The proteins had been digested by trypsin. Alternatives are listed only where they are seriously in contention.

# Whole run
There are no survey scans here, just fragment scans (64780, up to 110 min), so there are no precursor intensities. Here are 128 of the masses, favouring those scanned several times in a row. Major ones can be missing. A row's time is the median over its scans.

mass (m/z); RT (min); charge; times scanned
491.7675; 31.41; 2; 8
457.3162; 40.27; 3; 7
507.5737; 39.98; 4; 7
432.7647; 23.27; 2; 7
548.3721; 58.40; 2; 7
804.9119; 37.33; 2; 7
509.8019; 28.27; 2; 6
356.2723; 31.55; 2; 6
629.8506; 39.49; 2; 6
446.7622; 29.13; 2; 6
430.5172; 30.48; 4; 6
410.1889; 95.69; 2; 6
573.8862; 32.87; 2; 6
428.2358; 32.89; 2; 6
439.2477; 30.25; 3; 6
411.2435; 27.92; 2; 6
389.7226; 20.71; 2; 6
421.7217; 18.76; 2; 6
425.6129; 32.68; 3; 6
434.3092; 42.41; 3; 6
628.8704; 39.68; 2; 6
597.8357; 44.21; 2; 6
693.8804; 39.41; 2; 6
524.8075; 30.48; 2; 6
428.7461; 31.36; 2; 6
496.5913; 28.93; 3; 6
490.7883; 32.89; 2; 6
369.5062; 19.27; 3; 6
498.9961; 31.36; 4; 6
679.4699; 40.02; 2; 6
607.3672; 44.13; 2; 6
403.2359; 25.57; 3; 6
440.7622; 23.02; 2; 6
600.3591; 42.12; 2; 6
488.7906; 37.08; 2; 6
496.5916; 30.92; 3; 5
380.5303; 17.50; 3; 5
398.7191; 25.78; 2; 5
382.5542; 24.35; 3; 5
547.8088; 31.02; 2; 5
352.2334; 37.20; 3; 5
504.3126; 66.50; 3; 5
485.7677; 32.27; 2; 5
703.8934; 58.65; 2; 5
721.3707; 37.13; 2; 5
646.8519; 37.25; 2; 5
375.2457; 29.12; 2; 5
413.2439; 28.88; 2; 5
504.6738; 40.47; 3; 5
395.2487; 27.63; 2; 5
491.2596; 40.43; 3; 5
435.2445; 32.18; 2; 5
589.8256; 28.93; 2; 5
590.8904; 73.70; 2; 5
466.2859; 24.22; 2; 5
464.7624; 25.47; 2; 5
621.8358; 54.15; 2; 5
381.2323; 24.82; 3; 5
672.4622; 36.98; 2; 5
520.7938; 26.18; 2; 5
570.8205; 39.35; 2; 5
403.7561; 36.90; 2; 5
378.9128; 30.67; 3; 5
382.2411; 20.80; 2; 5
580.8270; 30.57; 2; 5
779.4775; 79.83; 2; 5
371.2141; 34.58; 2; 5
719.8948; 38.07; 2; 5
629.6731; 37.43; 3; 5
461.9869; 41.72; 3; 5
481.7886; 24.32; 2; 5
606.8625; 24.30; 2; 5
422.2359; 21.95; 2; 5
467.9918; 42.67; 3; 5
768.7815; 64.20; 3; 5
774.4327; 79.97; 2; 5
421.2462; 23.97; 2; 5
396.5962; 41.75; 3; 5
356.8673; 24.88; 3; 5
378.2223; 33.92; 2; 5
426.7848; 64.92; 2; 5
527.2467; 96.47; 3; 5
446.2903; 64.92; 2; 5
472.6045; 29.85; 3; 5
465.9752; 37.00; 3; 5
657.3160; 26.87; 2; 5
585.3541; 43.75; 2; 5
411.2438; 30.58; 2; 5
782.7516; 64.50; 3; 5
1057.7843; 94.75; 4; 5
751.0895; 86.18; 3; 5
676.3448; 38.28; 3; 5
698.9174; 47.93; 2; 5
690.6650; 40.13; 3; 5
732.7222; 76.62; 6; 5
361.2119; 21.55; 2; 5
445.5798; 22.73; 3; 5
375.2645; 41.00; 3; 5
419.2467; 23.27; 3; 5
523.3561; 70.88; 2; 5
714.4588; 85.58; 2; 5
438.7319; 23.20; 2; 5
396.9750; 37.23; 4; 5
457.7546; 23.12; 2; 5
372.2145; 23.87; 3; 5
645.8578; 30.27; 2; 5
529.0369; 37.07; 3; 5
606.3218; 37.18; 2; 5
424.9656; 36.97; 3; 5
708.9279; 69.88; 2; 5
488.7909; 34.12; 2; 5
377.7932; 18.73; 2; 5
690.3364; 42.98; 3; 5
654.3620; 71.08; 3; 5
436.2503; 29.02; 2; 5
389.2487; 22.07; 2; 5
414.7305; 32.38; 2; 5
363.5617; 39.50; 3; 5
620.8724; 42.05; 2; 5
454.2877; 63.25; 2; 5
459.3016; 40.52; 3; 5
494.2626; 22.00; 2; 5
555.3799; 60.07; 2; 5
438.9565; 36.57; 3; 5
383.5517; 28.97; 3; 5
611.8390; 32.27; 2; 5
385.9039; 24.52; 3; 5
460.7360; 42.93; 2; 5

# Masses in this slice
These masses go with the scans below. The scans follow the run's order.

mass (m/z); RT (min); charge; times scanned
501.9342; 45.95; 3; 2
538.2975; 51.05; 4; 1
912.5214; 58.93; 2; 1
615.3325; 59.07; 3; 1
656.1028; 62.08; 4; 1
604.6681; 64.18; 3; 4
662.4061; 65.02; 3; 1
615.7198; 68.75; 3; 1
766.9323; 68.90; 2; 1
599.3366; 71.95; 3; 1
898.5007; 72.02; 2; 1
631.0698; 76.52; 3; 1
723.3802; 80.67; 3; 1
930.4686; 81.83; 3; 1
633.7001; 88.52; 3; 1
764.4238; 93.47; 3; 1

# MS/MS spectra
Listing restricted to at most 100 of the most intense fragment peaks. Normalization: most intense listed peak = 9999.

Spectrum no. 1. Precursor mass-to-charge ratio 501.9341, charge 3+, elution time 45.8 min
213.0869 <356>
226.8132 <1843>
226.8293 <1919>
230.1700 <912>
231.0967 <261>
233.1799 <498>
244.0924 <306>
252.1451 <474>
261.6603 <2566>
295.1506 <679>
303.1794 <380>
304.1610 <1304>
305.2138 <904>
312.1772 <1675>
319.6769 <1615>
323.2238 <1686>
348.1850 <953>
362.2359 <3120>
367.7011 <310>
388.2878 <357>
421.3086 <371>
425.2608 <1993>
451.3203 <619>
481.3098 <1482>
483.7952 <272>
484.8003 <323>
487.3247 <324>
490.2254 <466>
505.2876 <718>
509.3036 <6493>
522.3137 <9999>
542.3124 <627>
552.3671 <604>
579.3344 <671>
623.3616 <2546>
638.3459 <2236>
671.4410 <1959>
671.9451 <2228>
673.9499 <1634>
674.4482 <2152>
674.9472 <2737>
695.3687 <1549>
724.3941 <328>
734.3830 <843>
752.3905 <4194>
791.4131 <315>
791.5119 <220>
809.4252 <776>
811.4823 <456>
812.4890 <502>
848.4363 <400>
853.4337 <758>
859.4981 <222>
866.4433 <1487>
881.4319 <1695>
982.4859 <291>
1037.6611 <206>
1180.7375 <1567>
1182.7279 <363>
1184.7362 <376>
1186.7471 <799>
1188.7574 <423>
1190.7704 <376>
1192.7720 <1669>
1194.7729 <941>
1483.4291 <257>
Top candidate: [TMTpro]-GFEGGQ[Deamidated]TPLHR, 0.98
What each peak is: 312.1772 [y2]; 425.2608 [y3]; 522.3137 [y4]; 261.6603 [y4²⁺]; 623.3616 [y5]; 809.4252 [y7]; 866.4433 [y8]; 362.2359 [b1]; 509.3036 [b2]; 638.3459 [b3]; 695.3687 [b4]; 752.3905 [b5]; 881.4319 [b6]; 982.4859 [b7]; 295.1506 [y2-NH3]; 505.2876 [y4-NH3]; 303.1794 [y5-H2O²⁺]; 367.7011 [y6-H2O²⁺]; 791.4131 [y7-H2O]; 848.4363 [y8-H2O]; 734.3830 [b5-H2O]; 481.3098 [a2]; 724.3941 [a5]; 853.4337 [a6]; 213.0869 [internal-Q[Deamidated]T-H2O]; 231.0967 [internal-Q[Deamidated]T]; 244.0924 [internal-EGG]; 305.2138 [whole tag]

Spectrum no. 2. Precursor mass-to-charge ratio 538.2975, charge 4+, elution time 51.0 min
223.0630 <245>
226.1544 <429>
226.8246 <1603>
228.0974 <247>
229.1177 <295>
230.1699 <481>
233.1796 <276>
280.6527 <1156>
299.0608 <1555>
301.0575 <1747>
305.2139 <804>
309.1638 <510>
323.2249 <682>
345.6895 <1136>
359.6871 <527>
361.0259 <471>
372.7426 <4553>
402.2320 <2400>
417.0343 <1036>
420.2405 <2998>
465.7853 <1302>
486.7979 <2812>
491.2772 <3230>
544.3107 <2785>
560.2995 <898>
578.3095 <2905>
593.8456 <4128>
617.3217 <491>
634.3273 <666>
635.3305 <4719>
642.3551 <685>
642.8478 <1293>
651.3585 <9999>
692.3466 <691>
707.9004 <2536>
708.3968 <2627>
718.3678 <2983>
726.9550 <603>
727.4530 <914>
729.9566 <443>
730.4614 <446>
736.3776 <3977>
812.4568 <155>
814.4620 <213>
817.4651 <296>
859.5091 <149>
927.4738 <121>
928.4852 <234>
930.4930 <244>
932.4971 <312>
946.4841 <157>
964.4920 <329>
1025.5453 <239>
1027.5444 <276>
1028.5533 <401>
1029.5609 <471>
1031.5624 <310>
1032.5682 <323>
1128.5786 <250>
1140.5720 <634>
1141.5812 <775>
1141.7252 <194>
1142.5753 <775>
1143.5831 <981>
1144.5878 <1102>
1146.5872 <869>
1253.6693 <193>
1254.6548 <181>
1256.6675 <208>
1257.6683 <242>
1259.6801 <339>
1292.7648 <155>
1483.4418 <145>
Top candidate: [TMTpro]-DASGTIN[Deamidated]VDIDHK[TMTpro]R, 0.99
What each peak is: 372.7426 [y3²⁺]; 859.5091 [y4]; 486.7979 [y5²⁺]; 544.3107 [y6²⁺]; 593.8456 [y7²⁺]; 651.3585 [y8²⁺]; 707.9004 [y9²⁺]; 420.2405 [b1]; 491.2772 [b2]; 578.3095 [b3]; 635.3305 [b4]; 736.3776 [b5]; 964.4920 [b7]; 727.4530 [y3-NH3]; 642.3551 [y8-H2O²⁺]; 642.8478 [y8-NH3²⁺]; 560.2995 [b3-H2O]; 617.3217 [b4-H2O]; 718.3678 [b5-H2O]; 946.4841 [b7-H2O]; 229.1177 [internal-IN[Deamidated]]; 305.2139 [whole tag]; 708.3968 [y9²⁺ isotope]

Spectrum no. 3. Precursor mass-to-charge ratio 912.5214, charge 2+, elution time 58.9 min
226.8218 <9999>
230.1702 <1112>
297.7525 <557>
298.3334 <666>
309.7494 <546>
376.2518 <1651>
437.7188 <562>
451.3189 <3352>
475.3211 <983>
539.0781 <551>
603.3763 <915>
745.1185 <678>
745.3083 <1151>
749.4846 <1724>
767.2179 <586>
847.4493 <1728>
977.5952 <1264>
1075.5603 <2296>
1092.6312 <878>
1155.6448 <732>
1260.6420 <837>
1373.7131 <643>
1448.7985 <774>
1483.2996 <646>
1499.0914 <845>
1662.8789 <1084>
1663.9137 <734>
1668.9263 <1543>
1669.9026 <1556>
Top candidate: [TMTpro]-AVQEDLDGQIK[TMTpro], 0.99
What each peak is: 451.3189 [y1]; 749.4846 [y4]; 977.5952 [y6]; 1092.6312 [y7]; 1448.7985 [y10]; 376.2518 [b1]; 475.3211 [b2]; 603.3763 [b3]; 847.4493 [b5]; 1075.5603 [b7]; 1260.6420 [b9]; 1373.7131 [b10]

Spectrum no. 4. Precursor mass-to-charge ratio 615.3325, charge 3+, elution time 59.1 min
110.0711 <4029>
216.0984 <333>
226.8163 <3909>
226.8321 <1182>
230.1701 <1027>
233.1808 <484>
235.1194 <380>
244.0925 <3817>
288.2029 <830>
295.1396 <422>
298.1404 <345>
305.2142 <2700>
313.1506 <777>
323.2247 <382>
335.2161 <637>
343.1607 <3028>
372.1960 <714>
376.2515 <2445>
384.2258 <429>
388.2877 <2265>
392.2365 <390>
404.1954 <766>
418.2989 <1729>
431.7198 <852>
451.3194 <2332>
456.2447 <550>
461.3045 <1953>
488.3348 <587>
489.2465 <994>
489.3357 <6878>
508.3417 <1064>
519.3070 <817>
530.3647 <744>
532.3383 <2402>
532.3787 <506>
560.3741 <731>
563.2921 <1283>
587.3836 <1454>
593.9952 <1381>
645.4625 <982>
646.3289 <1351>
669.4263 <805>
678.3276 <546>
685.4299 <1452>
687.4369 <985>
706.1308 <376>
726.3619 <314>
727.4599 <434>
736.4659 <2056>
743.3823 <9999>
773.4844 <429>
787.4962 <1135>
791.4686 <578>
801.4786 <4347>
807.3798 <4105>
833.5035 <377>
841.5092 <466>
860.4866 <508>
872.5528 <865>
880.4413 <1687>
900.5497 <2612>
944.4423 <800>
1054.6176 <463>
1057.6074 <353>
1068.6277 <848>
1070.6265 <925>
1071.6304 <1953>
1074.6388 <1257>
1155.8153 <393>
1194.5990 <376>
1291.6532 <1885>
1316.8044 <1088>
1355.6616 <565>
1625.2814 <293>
Top candidate: [TMTpro]-AIPTNVHPM[Oxidation]GW[Dioxidation]LR, 0.85
What each peak is: 288.2029 [y2]; 563.2921 [y4]; 807.3798 [y6]; 404.1954 [y6²⁺]; 944.4423 [y7]; 1355.6616 [y11]; 678.3276 [y11²⁺]; 376.2515 [b1]; 489.3357 [b2]; 687.4369 [b4]; 801.4786 [b5]; 900.5497 [b6]; 519.3070 [b7²⁺]; 489.2465 [y3-NH3]; 646.3289 [y5-CH4SO]; 743.3823 [y6-CH4SO]; 372.1960 [y6-CH4SO²⁺]; 880.4413 [y7-CH4SO]; 1194.5990 [y10-CH4SO]; 1291.6532 [y11-CH4SO]; 726.3619 [y12-NH3²⁺]; 669.4263 [b4-H2O]; 773.4844 [a5]; 872.5528 [a6]; 593.9952 [precursor-CH4SO³⁺]; 295.1396 [internal-PTN-H2O]; 313.1506 [internal-PTN]; 110.0711 [immonium H]; 305.2142 [whole tag]

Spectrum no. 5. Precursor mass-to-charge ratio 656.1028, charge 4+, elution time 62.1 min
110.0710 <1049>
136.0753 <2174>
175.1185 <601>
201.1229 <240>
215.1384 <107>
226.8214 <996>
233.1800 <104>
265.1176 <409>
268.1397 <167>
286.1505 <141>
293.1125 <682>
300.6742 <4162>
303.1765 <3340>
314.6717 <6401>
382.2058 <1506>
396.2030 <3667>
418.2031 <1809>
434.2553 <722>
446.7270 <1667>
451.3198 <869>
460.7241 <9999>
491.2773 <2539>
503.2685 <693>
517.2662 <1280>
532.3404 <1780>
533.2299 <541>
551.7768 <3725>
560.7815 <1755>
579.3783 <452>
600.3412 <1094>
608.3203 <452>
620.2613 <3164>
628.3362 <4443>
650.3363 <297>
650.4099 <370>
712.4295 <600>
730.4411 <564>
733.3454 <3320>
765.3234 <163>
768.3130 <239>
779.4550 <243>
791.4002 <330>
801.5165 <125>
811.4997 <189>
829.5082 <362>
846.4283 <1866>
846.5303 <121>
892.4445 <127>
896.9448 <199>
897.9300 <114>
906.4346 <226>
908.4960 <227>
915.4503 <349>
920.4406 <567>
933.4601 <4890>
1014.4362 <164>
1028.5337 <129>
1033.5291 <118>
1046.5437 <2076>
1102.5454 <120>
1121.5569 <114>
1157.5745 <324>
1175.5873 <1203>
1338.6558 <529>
Top candidate: [TMTpro]-AGVPTVPGSDGGVESVEEAQK[TMTpro], 0.90
What each peak is: 451.3198 [y1]; 579.3783 [y2]; 650.4099 [y3]; 779.4550 [y4]; 908.4960 [y5]; 896.9448 [y15²⁺]; 532.3404 [b3]; 730.4411 [b5]; 829.5082 [b6]; 712.4295 [b5-H2O]; 811.4997 [b6-H2O]; 801.5165 [a6]
Looks chimeric with: [TMTpro]-EGHYEISLLSDDGAR/3 at m/z 656.00, with 175.1185 [y1]; 303.1765 [y3]; 418.2031 [y4]; 491.2773 [b2]; 533.2299 [y5]; 620.2613 [y6]; 628.3362 [b3]; 733.3454 [y7]; 791.4002 [b4]; 846.4283 [y8]; 920.4406 [b5]; 933.4601 [y9]; 1033.5291 [b6]; 1046.5437 [y10]; 1175.5873 [y11]; 1338.6558 [y12]

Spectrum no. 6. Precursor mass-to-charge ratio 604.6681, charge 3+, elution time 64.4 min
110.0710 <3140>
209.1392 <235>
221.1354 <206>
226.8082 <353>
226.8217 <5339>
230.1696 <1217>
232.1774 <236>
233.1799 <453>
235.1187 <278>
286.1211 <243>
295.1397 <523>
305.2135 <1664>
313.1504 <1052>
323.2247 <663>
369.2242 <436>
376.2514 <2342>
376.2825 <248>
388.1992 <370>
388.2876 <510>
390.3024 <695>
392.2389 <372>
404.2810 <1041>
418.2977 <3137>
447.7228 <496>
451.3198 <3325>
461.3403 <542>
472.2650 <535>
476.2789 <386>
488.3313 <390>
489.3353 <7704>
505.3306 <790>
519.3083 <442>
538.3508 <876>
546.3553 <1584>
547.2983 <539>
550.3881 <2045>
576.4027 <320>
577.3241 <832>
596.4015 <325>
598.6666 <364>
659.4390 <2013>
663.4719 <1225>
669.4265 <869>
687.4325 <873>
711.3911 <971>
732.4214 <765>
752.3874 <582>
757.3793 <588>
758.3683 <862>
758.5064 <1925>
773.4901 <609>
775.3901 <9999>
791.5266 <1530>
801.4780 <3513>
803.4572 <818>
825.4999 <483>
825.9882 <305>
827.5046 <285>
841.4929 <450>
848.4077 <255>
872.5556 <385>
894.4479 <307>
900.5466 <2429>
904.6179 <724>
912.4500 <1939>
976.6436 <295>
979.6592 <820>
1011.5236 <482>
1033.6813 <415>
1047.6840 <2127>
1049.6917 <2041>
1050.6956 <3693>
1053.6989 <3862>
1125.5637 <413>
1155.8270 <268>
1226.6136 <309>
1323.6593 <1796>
Relative to scan 4, the neutral mass is about 31.99 Da lighter. Recurring here: scan 4's b1, b2, b4, b5, b6 and b7²⁺. Shifted by that mass, divided by the ion's charge: scan 4's y6 to 775.3901, y6²⁺ to 388.1992, y7 to 912.4500, y11 to 1323.6593.
Top candidate: [TMTpro]-AIPTNVHPM[Oxidation]GWLR, 0.95
What each peak is: 775.3901 [y6]; 388.1992 [y6²⁺]; 912.4500 [y7]; 1011.5236 [y8]; 1125.5637 [y9]; 1226.6136 [y10]; 1323.6593 [y11]; 376.2514 [b1]; 489.3353 [b2]; 687.4325 [b4]; 801.4780 [b5]; 900.5466 [b6]; 519.3083 [b7²⁺]; 711.3911 [y6-CH4SO]; 758.3683 [y6-NH3]; 669.4265 [b4-H2O]; 461.3403 [a2]; 659.4390 [a4]; 872.5556 [a6]; 598.6666 [precursor-H2O³⁺]; 295.1397 [internal-PTN-H2O]; 313.1504 [internal-PTN]; 110.0710 [immonium H]; 305.2135 [whole tag]

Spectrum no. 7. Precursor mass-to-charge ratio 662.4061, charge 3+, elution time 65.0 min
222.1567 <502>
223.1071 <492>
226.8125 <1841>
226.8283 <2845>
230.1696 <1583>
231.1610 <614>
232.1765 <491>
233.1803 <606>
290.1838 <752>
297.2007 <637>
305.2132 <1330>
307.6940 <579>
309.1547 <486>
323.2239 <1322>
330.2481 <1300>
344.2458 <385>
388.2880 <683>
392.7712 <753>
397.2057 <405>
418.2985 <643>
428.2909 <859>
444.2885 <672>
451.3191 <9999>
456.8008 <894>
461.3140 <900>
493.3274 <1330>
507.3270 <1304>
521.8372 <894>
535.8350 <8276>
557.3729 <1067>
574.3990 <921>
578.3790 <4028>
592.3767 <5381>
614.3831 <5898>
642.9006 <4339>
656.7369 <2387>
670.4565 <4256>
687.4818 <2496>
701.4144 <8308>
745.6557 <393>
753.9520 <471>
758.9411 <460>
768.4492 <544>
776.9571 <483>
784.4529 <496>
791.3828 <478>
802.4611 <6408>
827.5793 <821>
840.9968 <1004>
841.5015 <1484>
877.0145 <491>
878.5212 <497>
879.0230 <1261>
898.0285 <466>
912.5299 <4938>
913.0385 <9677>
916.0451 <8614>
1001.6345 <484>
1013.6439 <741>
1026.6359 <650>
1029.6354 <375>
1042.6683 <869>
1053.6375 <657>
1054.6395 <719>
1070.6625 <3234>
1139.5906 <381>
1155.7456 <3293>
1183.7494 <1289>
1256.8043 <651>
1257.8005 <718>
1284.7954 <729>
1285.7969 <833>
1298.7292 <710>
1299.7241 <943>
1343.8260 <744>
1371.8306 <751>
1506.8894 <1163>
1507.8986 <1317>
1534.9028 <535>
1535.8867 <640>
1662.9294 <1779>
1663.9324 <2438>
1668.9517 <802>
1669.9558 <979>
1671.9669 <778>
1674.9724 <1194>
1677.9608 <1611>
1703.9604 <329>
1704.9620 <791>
Top candidate: [TMTpro]-RLIPAGTGLTSYK[TMTpro], 0.99
What each peak is: 451.3191 [y1]; 614.3831 [y2]; 307.6940 [y2²⁺]; 701.4144 [y3]; 802.4611 [y4]; 1298.7292 [y10]; 461.3140 [b1]; 231.1610 [b1²⁺]; 574.3990 [b2]; 687.4818 [b3]; 344.2458 [b3²⁺]; 392.7712 [b4²⁺]; 428.2909 [b5²⁺]; 456.8008 [b6²⁺]; 1013.6439 [b7]; 507.3270 [b7²⁺]; 1070.6625 [b8]; 535.8350 [b8²⁺]; 1183.7494 [b9]; 592.3767 [b9²⁺]; 1284.7954 [b10]; 642.9006 [b10²⁺]; 1371.8306 [b11]; 1534.9028 [b12]; 784.4529 [y4-H2O]; 1506.8894 [y12-H2O]; 753.9520 [y12-H2O²⁺]; 557.3729 [b2-NH3]; 670.4565 [b3-NH3]; 1053.6375 [b8-NH3]; 758.9411 [b12-H2O²⁺]; 1042.6683 [a8]; 1155.7456 [a9]; 1256.8043 [a10]; 1343.8260 [a11]; 305.2132 [whole tag]; 1054.6395 [b8-NH3 isotope]; 1257.8005 [a10 isotope]; 1285.7969 [b10 isotope]; 1299.7241 [y10 isotope]; 1507.8986 [y12-H2O isotope]

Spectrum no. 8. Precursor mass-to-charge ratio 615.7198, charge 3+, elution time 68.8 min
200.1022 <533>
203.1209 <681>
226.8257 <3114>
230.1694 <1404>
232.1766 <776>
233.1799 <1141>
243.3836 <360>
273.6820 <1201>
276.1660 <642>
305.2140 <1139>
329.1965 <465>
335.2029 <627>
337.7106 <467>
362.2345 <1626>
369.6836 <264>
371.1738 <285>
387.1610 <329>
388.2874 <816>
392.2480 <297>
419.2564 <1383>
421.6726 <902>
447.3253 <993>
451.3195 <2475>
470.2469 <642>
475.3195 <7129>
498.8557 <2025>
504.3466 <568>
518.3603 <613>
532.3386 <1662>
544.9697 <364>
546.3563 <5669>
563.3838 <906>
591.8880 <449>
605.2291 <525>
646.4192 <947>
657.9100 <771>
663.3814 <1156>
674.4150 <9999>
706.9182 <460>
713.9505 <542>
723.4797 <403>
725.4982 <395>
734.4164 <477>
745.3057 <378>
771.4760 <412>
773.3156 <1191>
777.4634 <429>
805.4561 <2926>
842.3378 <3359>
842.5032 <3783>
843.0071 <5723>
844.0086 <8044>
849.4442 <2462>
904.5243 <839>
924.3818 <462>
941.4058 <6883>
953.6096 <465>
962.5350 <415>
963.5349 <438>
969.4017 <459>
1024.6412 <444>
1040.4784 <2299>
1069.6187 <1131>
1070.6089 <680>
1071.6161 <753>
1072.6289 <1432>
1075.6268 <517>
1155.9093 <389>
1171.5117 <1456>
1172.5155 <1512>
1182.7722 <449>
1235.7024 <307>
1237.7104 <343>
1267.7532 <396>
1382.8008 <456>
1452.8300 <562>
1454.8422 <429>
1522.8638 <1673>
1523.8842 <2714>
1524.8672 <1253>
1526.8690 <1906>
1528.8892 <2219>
Top candidate: [TMTpro]-NLMADLK[TMTpro]K[TMTpro], 0.90
What each peak is: 451.3195 [y1]; 498.8557 [y3²⁺]; 1182.7722 [y5]; 591.8880 [y5²⁺]; 713.9505 [y7²⁺]; 419.2564 [b1]; 532.3386 [b2]; 663.3814 [b3]; 734.4164 [b4]; 849.4442 [b5]; 962.5350 [b6]; 504.3466 [a2]; 305.2140 [whole tag]; 963.5349 [b6 isotope]

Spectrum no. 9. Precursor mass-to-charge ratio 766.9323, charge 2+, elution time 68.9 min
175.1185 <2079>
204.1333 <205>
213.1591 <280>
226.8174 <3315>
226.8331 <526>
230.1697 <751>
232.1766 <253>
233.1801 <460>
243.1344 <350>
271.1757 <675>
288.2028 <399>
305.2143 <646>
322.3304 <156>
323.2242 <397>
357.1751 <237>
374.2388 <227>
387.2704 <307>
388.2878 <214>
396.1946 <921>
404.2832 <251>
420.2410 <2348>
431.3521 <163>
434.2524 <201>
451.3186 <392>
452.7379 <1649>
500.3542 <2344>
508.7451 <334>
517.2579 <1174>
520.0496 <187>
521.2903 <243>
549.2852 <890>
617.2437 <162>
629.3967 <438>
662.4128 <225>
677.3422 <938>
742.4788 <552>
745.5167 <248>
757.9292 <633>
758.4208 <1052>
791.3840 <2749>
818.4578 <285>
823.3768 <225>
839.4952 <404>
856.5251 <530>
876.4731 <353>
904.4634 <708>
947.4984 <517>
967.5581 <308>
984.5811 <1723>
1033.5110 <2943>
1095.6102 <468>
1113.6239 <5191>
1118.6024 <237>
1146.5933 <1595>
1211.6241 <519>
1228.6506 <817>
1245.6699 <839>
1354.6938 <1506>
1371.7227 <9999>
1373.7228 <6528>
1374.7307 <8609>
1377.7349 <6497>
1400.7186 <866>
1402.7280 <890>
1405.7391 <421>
Top candidate: [TMTpro]-DEQNLELVLR, 0.99
What each peak is: 175.1185 [y1]; 288.2028 [y2]; 387.2704 [y3]; 500.3542 [y4]; 629.3967 [y5]; 742.4788 [y6]; 856.5251 [y7]; 984.5811 [y8]; 1113.6239 [y9]; 420.2410 [b1]; 549.2852 [b2]; 677.3422 [b3]; 791.3840 [b4]; 904.4634 [b5]; 1033.5110 [b6]; 1146.5933 [b7]; 1245.6699 [b8]; 271.1757 [y2-NH3]; 839.4952 [y7-NH3]; 967.5581 [y8-NH3]; 1095.6102 [y9-H2O]; 521.2903 [a2]; 876.4731 [a5]; 1118.6024 [a7]; 757.9292 [precursor-H2O²⁺]; 758.4208 [precursor-NH3²⁺]; 357.1751 [internal-NLE]; 305.2143 [whole tag]

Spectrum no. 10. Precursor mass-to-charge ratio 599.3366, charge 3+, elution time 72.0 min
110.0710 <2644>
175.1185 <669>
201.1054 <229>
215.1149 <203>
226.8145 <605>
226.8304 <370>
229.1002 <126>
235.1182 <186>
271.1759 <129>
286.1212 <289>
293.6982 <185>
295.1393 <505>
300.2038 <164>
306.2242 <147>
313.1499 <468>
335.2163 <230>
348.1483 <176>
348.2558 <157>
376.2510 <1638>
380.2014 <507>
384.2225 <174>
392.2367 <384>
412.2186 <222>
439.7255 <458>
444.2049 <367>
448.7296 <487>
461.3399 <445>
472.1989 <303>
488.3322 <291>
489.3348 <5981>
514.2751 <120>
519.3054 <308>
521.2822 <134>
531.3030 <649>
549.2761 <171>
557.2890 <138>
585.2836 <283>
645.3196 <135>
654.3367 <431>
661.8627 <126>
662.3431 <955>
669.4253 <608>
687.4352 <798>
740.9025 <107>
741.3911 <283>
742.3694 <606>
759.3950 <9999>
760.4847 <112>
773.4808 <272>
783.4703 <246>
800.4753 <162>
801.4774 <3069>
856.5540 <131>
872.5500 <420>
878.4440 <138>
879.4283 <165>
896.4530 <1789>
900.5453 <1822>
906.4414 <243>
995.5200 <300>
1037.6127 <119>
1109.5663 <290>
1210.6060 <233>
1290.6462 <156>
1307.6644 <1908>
Relative to scan 6, this peptide measures about 15.99 Da lighter. Shared peaks include that scan's b1, b2, b4, b5, b6 and b7²⁺. Moved by the same mass, divided by the ion's charge: scan 6's y6 to 759.3950, y6²⁺ to 380.2014, y7 to 896.4530, y8 to 995.5200, y9 to 1109.5663.
Top candidate: [TMTpro]-AIPTNVHPMGWLR, 0.99
What each peak is: 175.1185 [y1]; 531.3030 [y4]; 662.3431 [y5]; 759.3950 [y6]; 380.2014 [y6²⁺]; 896.4530 [y7]; 448.7296 [y7²⁺]; 995.5200 [y8]; 1109.5663 [y9]; 1210.6060 [y10]; 1307.6644 [y11]; 654.3367 [y11²⁺]; 376.2510 [b1]; 489.3348 [b2]; 687.4352 [b4]; 801.4774 [b5]; 900.5453 [b6]; 1037.6127 [b7]; 519.3054 [b7²⁺]; 661.8627 [b10²⁺]; 271.1759 [y2-NH3]; 514.2751 [y4-NH3]; 645.3196 [y5-NH3]; 742.3694 [y6-NH3]; 879.4283 [y7-NH3]; 1290.6462 [y11-NH3]; 669.4253 [b4-H2O]; 783.4703 [b5-H2O]; 348.2558 [a1]; 461.3399 [a2]; 773.4808 [a5]; 872.5500 [a6]; 201.1054 [internal-PM-CO]; 229.1002 [internal-PM]; 235.1182 [internal-HP]; 286.1212 [internal-PMG]; 295.1393 [internal-PTN-H2O]; 313.1499 [internal-PTN]; 412.2186 [internal-PTNV]; 472.1989 [internal-PMGW]; 549.2761 [internal-PTNVH]; 585.2836 [internal-PMGWL]; 110.0710 [immonium H]

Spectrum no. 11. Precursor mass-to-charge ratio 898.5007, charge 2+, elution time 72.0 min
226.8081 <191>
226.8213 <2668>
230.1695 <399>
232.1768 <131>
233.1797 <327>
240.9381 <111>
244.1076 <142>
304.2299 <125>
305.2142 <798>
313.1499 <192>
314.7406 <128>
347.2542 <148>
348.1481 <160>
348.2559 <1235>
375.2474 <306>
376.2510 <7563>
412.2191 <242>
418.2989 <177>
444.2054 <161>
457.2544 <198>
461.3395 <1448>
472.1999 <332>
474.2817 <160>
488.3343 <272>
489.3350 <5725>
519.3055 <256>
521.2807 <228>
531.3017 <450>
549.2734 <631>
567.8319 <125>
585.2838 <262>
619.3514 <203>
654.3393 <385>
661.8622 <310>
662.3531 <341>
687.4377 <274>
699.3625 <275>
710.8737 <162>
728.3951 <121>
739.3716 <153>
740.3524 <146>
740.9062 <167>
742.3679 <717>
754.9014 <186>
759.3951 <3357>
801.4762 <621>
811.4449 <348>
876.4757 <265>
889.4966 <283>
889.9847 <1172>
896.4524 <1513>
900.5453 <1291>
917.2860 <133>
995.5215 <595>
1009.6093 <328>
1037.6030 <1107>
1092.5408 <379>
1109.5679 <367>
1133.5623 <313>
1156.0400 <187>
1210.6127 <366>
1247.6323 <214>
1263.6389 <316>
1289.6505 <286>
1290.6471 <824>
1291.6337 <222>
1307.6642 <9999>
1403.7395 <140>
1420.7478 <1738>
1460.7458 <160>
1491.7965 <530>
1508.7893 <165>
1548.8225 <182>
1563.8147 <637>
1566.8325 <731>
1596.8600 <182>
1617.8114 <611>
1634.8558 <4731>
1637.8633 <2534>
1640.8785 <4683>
Same neutral mass as scan 10, at another charge and at about the same time. Shared peaks include scan 10's y4, y6, y7, y8, y9, y10, y11 and y11²⁺.
Top candidate: [TMTpro]-AIPTNVHPMGWLR, 0.99
What each peak is: 474.2817 [y3]; 531.3017 [y4]; 759.3951 [y6]; 896.4524 [y7]; 995.5215 [y8]; 1109.5679 [y9]; 1210.6127 [y10]; 1307.6642 [y11]; 654.3393 [y11²⁺]; 1420.7478 [y12]; 710.8737 [y12²⁺]; 376.2510 [b1]; 489.3350 [b2]; 687.4377 [b4]; 801.4762 [b5]; 900.5453 [b6]; 1037.6030 [b7]; 519.3055 [b7²⁺]; 567.8319 [b8²⁺]; 661.8622 [b10²⁺]; 1508.7893 [b11]; 754.9014 [b11²⁺]; 811.4449 [b12²⁺]; 457.2544 [y3-NH3]; 742.3679 [y6-NH3]; 1092.5408 [y9-NH3]; 1289.6505 [y11-H2O]; 1290.6471 [y11-NH3]; 348.2559 [a1]; 461.3395 [a2]; 1009.6093 [a7]; 889.4966 [precursor-H2O²⁺]; 889.9847 [precursor-NH3²⁺]; 244.1076 [internal-GW]; 313.1499 [internal-PTN]; 412.2191 [internal-PTNV]; 472.1999 [internal-PMGW]; 549.2734 [internal-PTNVH]; 585.2838 [internal-PMGWL]; 305.2142 [whole tag]

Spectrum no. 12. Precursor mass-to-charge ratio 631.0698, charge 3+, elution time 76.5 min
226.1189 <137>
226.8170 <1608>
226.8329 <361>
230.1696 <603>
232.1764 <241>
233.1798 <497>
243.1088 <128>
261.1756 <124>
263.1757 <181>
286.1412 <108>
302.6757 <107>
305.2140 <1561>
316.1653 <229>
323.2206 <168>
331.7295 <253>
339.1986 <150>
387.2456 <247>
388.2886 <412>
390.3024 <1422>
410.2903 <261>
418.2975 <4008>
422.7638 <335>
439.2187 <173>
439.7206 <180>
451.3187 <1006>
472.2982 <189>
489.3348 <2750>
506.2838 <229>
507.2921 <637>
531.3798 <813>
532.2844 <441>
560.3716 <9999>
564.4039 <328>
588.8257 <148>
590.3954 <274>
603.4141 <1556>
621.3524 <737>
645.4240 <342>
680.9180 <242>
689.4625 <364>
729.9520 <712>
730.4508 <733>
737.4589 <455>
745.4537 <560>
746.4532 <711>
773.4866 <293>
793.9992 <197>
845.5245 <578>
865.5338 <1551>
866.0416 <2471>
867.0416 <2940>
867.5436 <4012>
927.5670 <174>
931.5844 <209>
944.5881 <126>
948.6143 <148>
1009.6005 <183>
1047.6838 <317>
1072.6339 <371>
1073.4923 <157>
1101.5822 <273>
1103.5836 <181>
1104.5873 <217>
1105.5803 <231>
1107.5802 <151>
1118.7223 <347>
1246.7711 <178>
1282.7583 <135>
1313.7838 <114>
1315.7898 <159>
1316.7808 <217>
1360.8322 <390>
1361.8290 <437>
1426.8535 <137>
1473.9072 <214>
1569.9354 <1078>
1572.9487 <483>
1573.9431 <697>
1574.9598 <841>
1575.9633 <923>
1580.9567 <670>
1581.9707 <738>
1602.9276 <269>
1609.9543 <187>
Top candidate: [TMTpro]-LINQAVEIVRK[TMTpro], 0.99
What each peak is: 451.3187 [y1]; 410.2903 [y4²⁺]; 948.6143 [y5]; 1047.6838 [y6]; 1118.7223 [y7]; 1246.7711 [y8]; 1360.8322 [y9]; 680.9180 [y9²⁺]; 1473.9072 [y10]; 737.4589 [y10²⁺]; 418.2975 [b1]; 531.3798 [b2]; 645.4240 [b3]; 773.4866 [b4]; 1072.6339 [b7]; 590.3954 [y2-NH3]; 689.4625 [y3-NH3]; 931.5844 [y5-NH3]; 390.3024 [a1]; 305.2140 [whole tag]; 1361.8290 [y9 isotope]

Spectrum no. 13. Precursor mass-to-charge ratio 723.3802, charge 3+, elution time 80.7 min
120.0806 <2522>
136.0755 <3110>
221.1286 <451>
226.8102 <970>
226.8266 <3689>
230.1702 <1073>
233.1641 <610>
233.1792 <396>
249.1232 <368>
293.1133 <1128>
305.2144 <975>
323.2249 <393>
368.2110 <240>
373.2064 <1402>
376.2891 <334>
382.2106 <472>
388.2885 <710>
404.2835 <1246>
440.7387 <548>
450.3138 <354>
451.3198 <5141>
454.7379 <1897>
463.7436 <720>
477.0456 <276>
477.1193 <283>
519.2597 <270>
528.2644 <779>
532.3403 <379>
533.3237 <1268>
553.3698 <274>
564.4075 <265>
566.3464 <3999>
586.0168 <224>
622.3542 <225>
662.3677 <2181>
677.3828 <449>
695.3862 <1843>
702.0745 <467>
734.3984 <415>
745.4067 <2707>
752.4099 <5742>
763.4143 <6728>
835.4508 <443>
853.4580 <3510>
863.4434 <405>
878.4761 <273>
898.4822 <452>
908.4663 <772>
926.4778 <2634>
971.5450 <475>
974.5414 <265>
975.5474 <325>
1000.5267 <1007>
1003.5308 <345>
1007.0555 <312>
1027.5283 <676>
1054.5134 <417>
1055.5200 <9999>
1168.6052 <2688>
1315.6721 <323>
Top candidate: [TMTpro]-VEETYELFTGEDK[TMTpro], 0.99
What each peak is: 451.3198 [y1]; 566.3464 [y2]; 695.3862 [y3]; 752.4099 [y4]; 853.4580 [y5]; 1000.5267 [y6]; 404.2835 [b1]; 533.3237 [b2]; 662.3677 [b3]; 763.4143 [b4]; 926.4778 [b5]; 1055.5200 [b6]; 1168.6052 [b7]; 1315.6721 [b8]; 677.3828 [y3-H2O]; 734.3984 [y4-H2O]; 835.4508 [y5-H2O]; 745.4067 [b4-H2O]; 908.4663 [b5-H2O]; 376.2891 [a1]; 898.4822 [a5]; 1027.5283 [a6]; 221.1286 [internal-FT-CO]; 249.1232 [internal-FT]; 293.1133 [internal-YE]; 120.0806 [immonium F]; 136.0755 [immonium Y]; 305.2144 [whole tag]

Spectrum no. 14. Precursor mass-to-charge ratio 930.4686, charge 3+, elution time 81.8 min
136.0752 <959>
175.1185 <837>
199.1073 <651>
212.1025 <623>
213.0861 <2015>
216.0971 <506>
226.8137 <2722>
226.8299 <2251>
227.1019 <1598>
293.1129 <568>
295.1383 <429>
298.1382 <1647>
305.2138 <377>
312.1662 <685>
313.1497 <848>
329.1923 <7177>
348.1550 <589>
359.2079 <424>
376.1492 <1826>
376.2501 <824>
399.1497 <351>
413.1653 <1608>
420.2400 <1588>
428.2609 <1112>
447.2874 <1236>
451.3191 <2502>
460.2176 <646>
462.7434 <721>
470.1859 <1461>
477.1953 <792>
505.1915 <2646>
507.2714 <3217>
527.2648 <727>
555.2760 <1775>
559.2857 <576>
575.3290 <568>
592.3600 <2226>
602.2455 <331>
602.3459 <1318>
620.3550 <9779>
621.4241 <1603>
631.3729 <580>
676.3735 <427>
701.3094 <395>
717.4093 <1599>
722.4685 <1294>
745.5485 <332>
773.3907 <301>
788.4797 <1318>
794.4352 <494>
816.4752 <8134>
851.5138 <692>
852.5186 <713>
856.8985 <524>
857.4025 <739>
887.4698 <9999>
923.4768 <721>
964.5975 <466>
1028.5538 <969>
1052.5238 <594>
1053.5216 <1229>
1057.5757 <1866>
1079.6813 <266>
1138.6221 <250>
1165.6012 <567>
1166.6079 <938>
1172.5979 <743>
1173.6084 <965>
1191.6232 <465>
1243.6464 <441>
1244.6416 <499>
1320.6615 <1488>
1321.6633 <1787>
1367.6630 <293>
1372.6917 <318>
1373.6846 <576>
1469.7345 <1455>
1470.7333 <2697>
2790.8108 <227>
Top candidate: [TMTpro]-DSIPVPDYEPEADGIPNTFVPGR, 0.99
What each peak is: 175.1185 [y1]; 329.1923 [y3]; 428.2609 [y4]; 575.3290 [y5]; 676.3735 [y6]; 887.4698 [y8]; 1057.5757 [y10]; 1172.5979 [y11]; 1243.6464 [y12]; 1372.6917 [y13]; 1469.7345 [y14]; 420.2400 [b1]; 507.2714 [b2]; 620.3550 [b3]; 717.4093 [b4]; 816.4752 [b5]; 1028.5538 [b7]; 1191.6232 [b8]; 1320.6615 [b9]; 312.1662 [y3-NH3]; 773.3907 [y7-NH3]; 602.3459 [b3-H2O]; 1173.6084 [b8-H2O]; 592.3600 [a3]; 788.4797 [a5]; 199.1073 [internal-EP-CO]; 212.1025 [internal-PN]; 213.0861 [internal-PD]; 216.0971 [internal-NT]; 227.1019 [internal-EP]; 293.1129 [internal-YE]; 295.1383 [internal-PNT-H2O]; 298.1382 [internal-PEA]; 313.1497 [internal-PNT]; 376.1492 [internal-PDY]; 413.1653 [internal-PEAD]; 460.2176 [internal-PNTF]; 470.1859 [internal-PEADG]; 505.1915 [internal-PDYE]; 559.2857 [internal-PNTFV]; 602.2455 [internal-PDYEP]; 701.3094 [internal-PVPDYE]; 136.0752 [immonium Y]; 305.2138 [whole tag]; 1244.6416 [y12 isotope]; 1321.6633 [b9 isotope]

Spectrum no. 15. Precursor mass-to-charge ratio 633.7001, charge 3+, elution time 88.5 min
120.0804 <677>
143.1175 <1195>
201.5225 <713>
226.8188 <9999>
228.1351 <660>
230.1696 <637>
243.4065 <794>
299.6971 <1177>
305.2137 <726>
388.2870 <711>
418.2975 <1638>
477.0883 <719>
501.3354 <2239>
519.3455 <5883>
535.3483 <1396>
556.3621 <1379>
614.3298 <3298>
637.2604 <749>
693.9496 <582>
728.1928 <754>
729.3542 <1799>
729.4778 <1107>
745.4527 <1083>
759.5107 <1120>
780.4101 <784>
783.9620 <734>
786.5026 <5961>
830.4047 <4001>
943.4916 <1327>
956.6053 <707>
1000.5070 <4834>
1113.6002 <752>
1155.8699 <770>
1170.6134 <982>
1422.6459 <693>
Top candidate: [TMTpro]-LTPLGIGITDYYIR, 0.99
What each peak is: 614.3298 [y4]; 729.3542 [y5]; 830.4047 [y6]; 943.4916 [y7]; 1000.5070 [y8]; 1113.6002 [y9]; 1170.6134 [y10]; 418.2975 [b1]; 519.3455 [b2]; 729.4778 [b4]; 786.5026 [b5]; 956.6053 [b7]; 501.3354 [b2-H2O]; 228.1351 [internal-GIG]; 305.2137 [whole tag]

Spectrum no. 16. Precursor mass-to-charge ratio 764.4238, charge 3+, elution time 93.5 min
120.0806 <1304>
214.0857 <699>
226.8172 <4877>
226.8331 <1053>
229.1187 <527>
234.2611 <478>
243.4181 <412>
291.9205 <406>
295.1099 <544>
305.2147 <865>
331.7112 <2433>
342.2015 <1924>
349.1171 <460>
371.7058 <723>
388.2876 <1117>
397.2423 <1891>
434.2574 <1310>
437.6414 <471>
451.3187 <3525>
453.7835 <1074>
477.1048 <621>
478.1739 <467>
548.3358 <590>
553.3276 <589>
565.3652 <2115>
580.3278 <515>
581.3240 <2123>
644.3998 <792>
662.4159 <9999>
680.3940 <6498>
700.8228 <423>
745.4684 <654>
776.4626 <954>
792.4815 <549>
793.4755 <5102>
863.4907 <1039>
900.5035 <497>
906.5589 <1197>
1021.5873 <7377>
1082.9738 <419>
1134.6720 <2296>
Top candidate: [TMTpro]-EFVLLDLFM[Oxidation]SNPNK[TMTpro], 0.99
What each peak is: 451.3187 [y1]; 565.3652 [y2]; 662.4159 [y3]; 331.7112 [y3²⁺]; 776.4626 [y4]; 863.4907 [y5]; 434.2574 [b1]; 581.3240 [b2]; 680.3940 [b3]; 793.4755 [b4]; 906.5589 [b5]; 1021.5873 [b6]; 1134.6720 [b7]; 548.3358 [y2-NH3]; 644.3998 [y3-H2O]; 553.3276 [a2]; 229.1187 [internal-LD]; 295.1099 [internal-FM[Oxidation]]; 342.2015 [internal-LLD]; 349.1171 [internal-M[Oxidation]SN]; 120.0806 [immonium F]; 305.2147 [whole tag]

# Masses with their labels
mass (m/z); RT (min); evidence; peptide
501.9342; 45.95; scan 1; [TMTpro]-GFEGGQ[Deamidated]TPLHR
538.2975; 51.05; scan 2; [TMTpro]-DASGTIN[Deamidated]VDIDHK[TMTpro]R
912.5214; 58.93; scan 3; [TMTpro]-AVQEDLDGQIK[TMTpro]
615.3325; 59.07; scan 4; [TMTpro]-AIPTNVHPM[Oxidation]GW[Dioxidation]LR
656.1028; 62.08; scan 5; [TMTpro]-AGVPTVPGSDGGVESVEEAQK[TMTpro]
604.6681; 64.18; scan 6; [TMTpro]-AIPTNVHPM[Oxidation]GWLR
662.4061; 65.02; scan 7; [TMTpro]-RLIPAGTGLTSYK[TMTpro]
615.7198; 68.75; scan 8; [TMTpro]-NLMADLK[TMTpro]K[TMTpro]
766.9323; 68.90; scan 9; [TMTpro]-DEQNLELVLR
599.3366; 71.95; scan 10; [TMTpro]-AIPTNVHPMGWLR
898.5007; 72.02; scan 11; [TMTpro]-AIPTNVHPMGWLR
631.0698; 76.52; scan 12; [TMTpro]-LINQAVEIVRK[TMTpro]
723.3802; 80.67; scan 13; [TMTpro]-VEETYELFTGEDK[TMTpro]
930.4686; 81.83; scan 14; [TMTpro]-DSIPVPDYEPEADGIPNTFVPGR
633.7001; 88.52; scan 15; [TMTpro]-LTPLGIGITDYYIR
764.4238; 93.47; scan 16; [TMTpro]-EFVLLDLFM[Oxidation]SNPNK[TMTpro]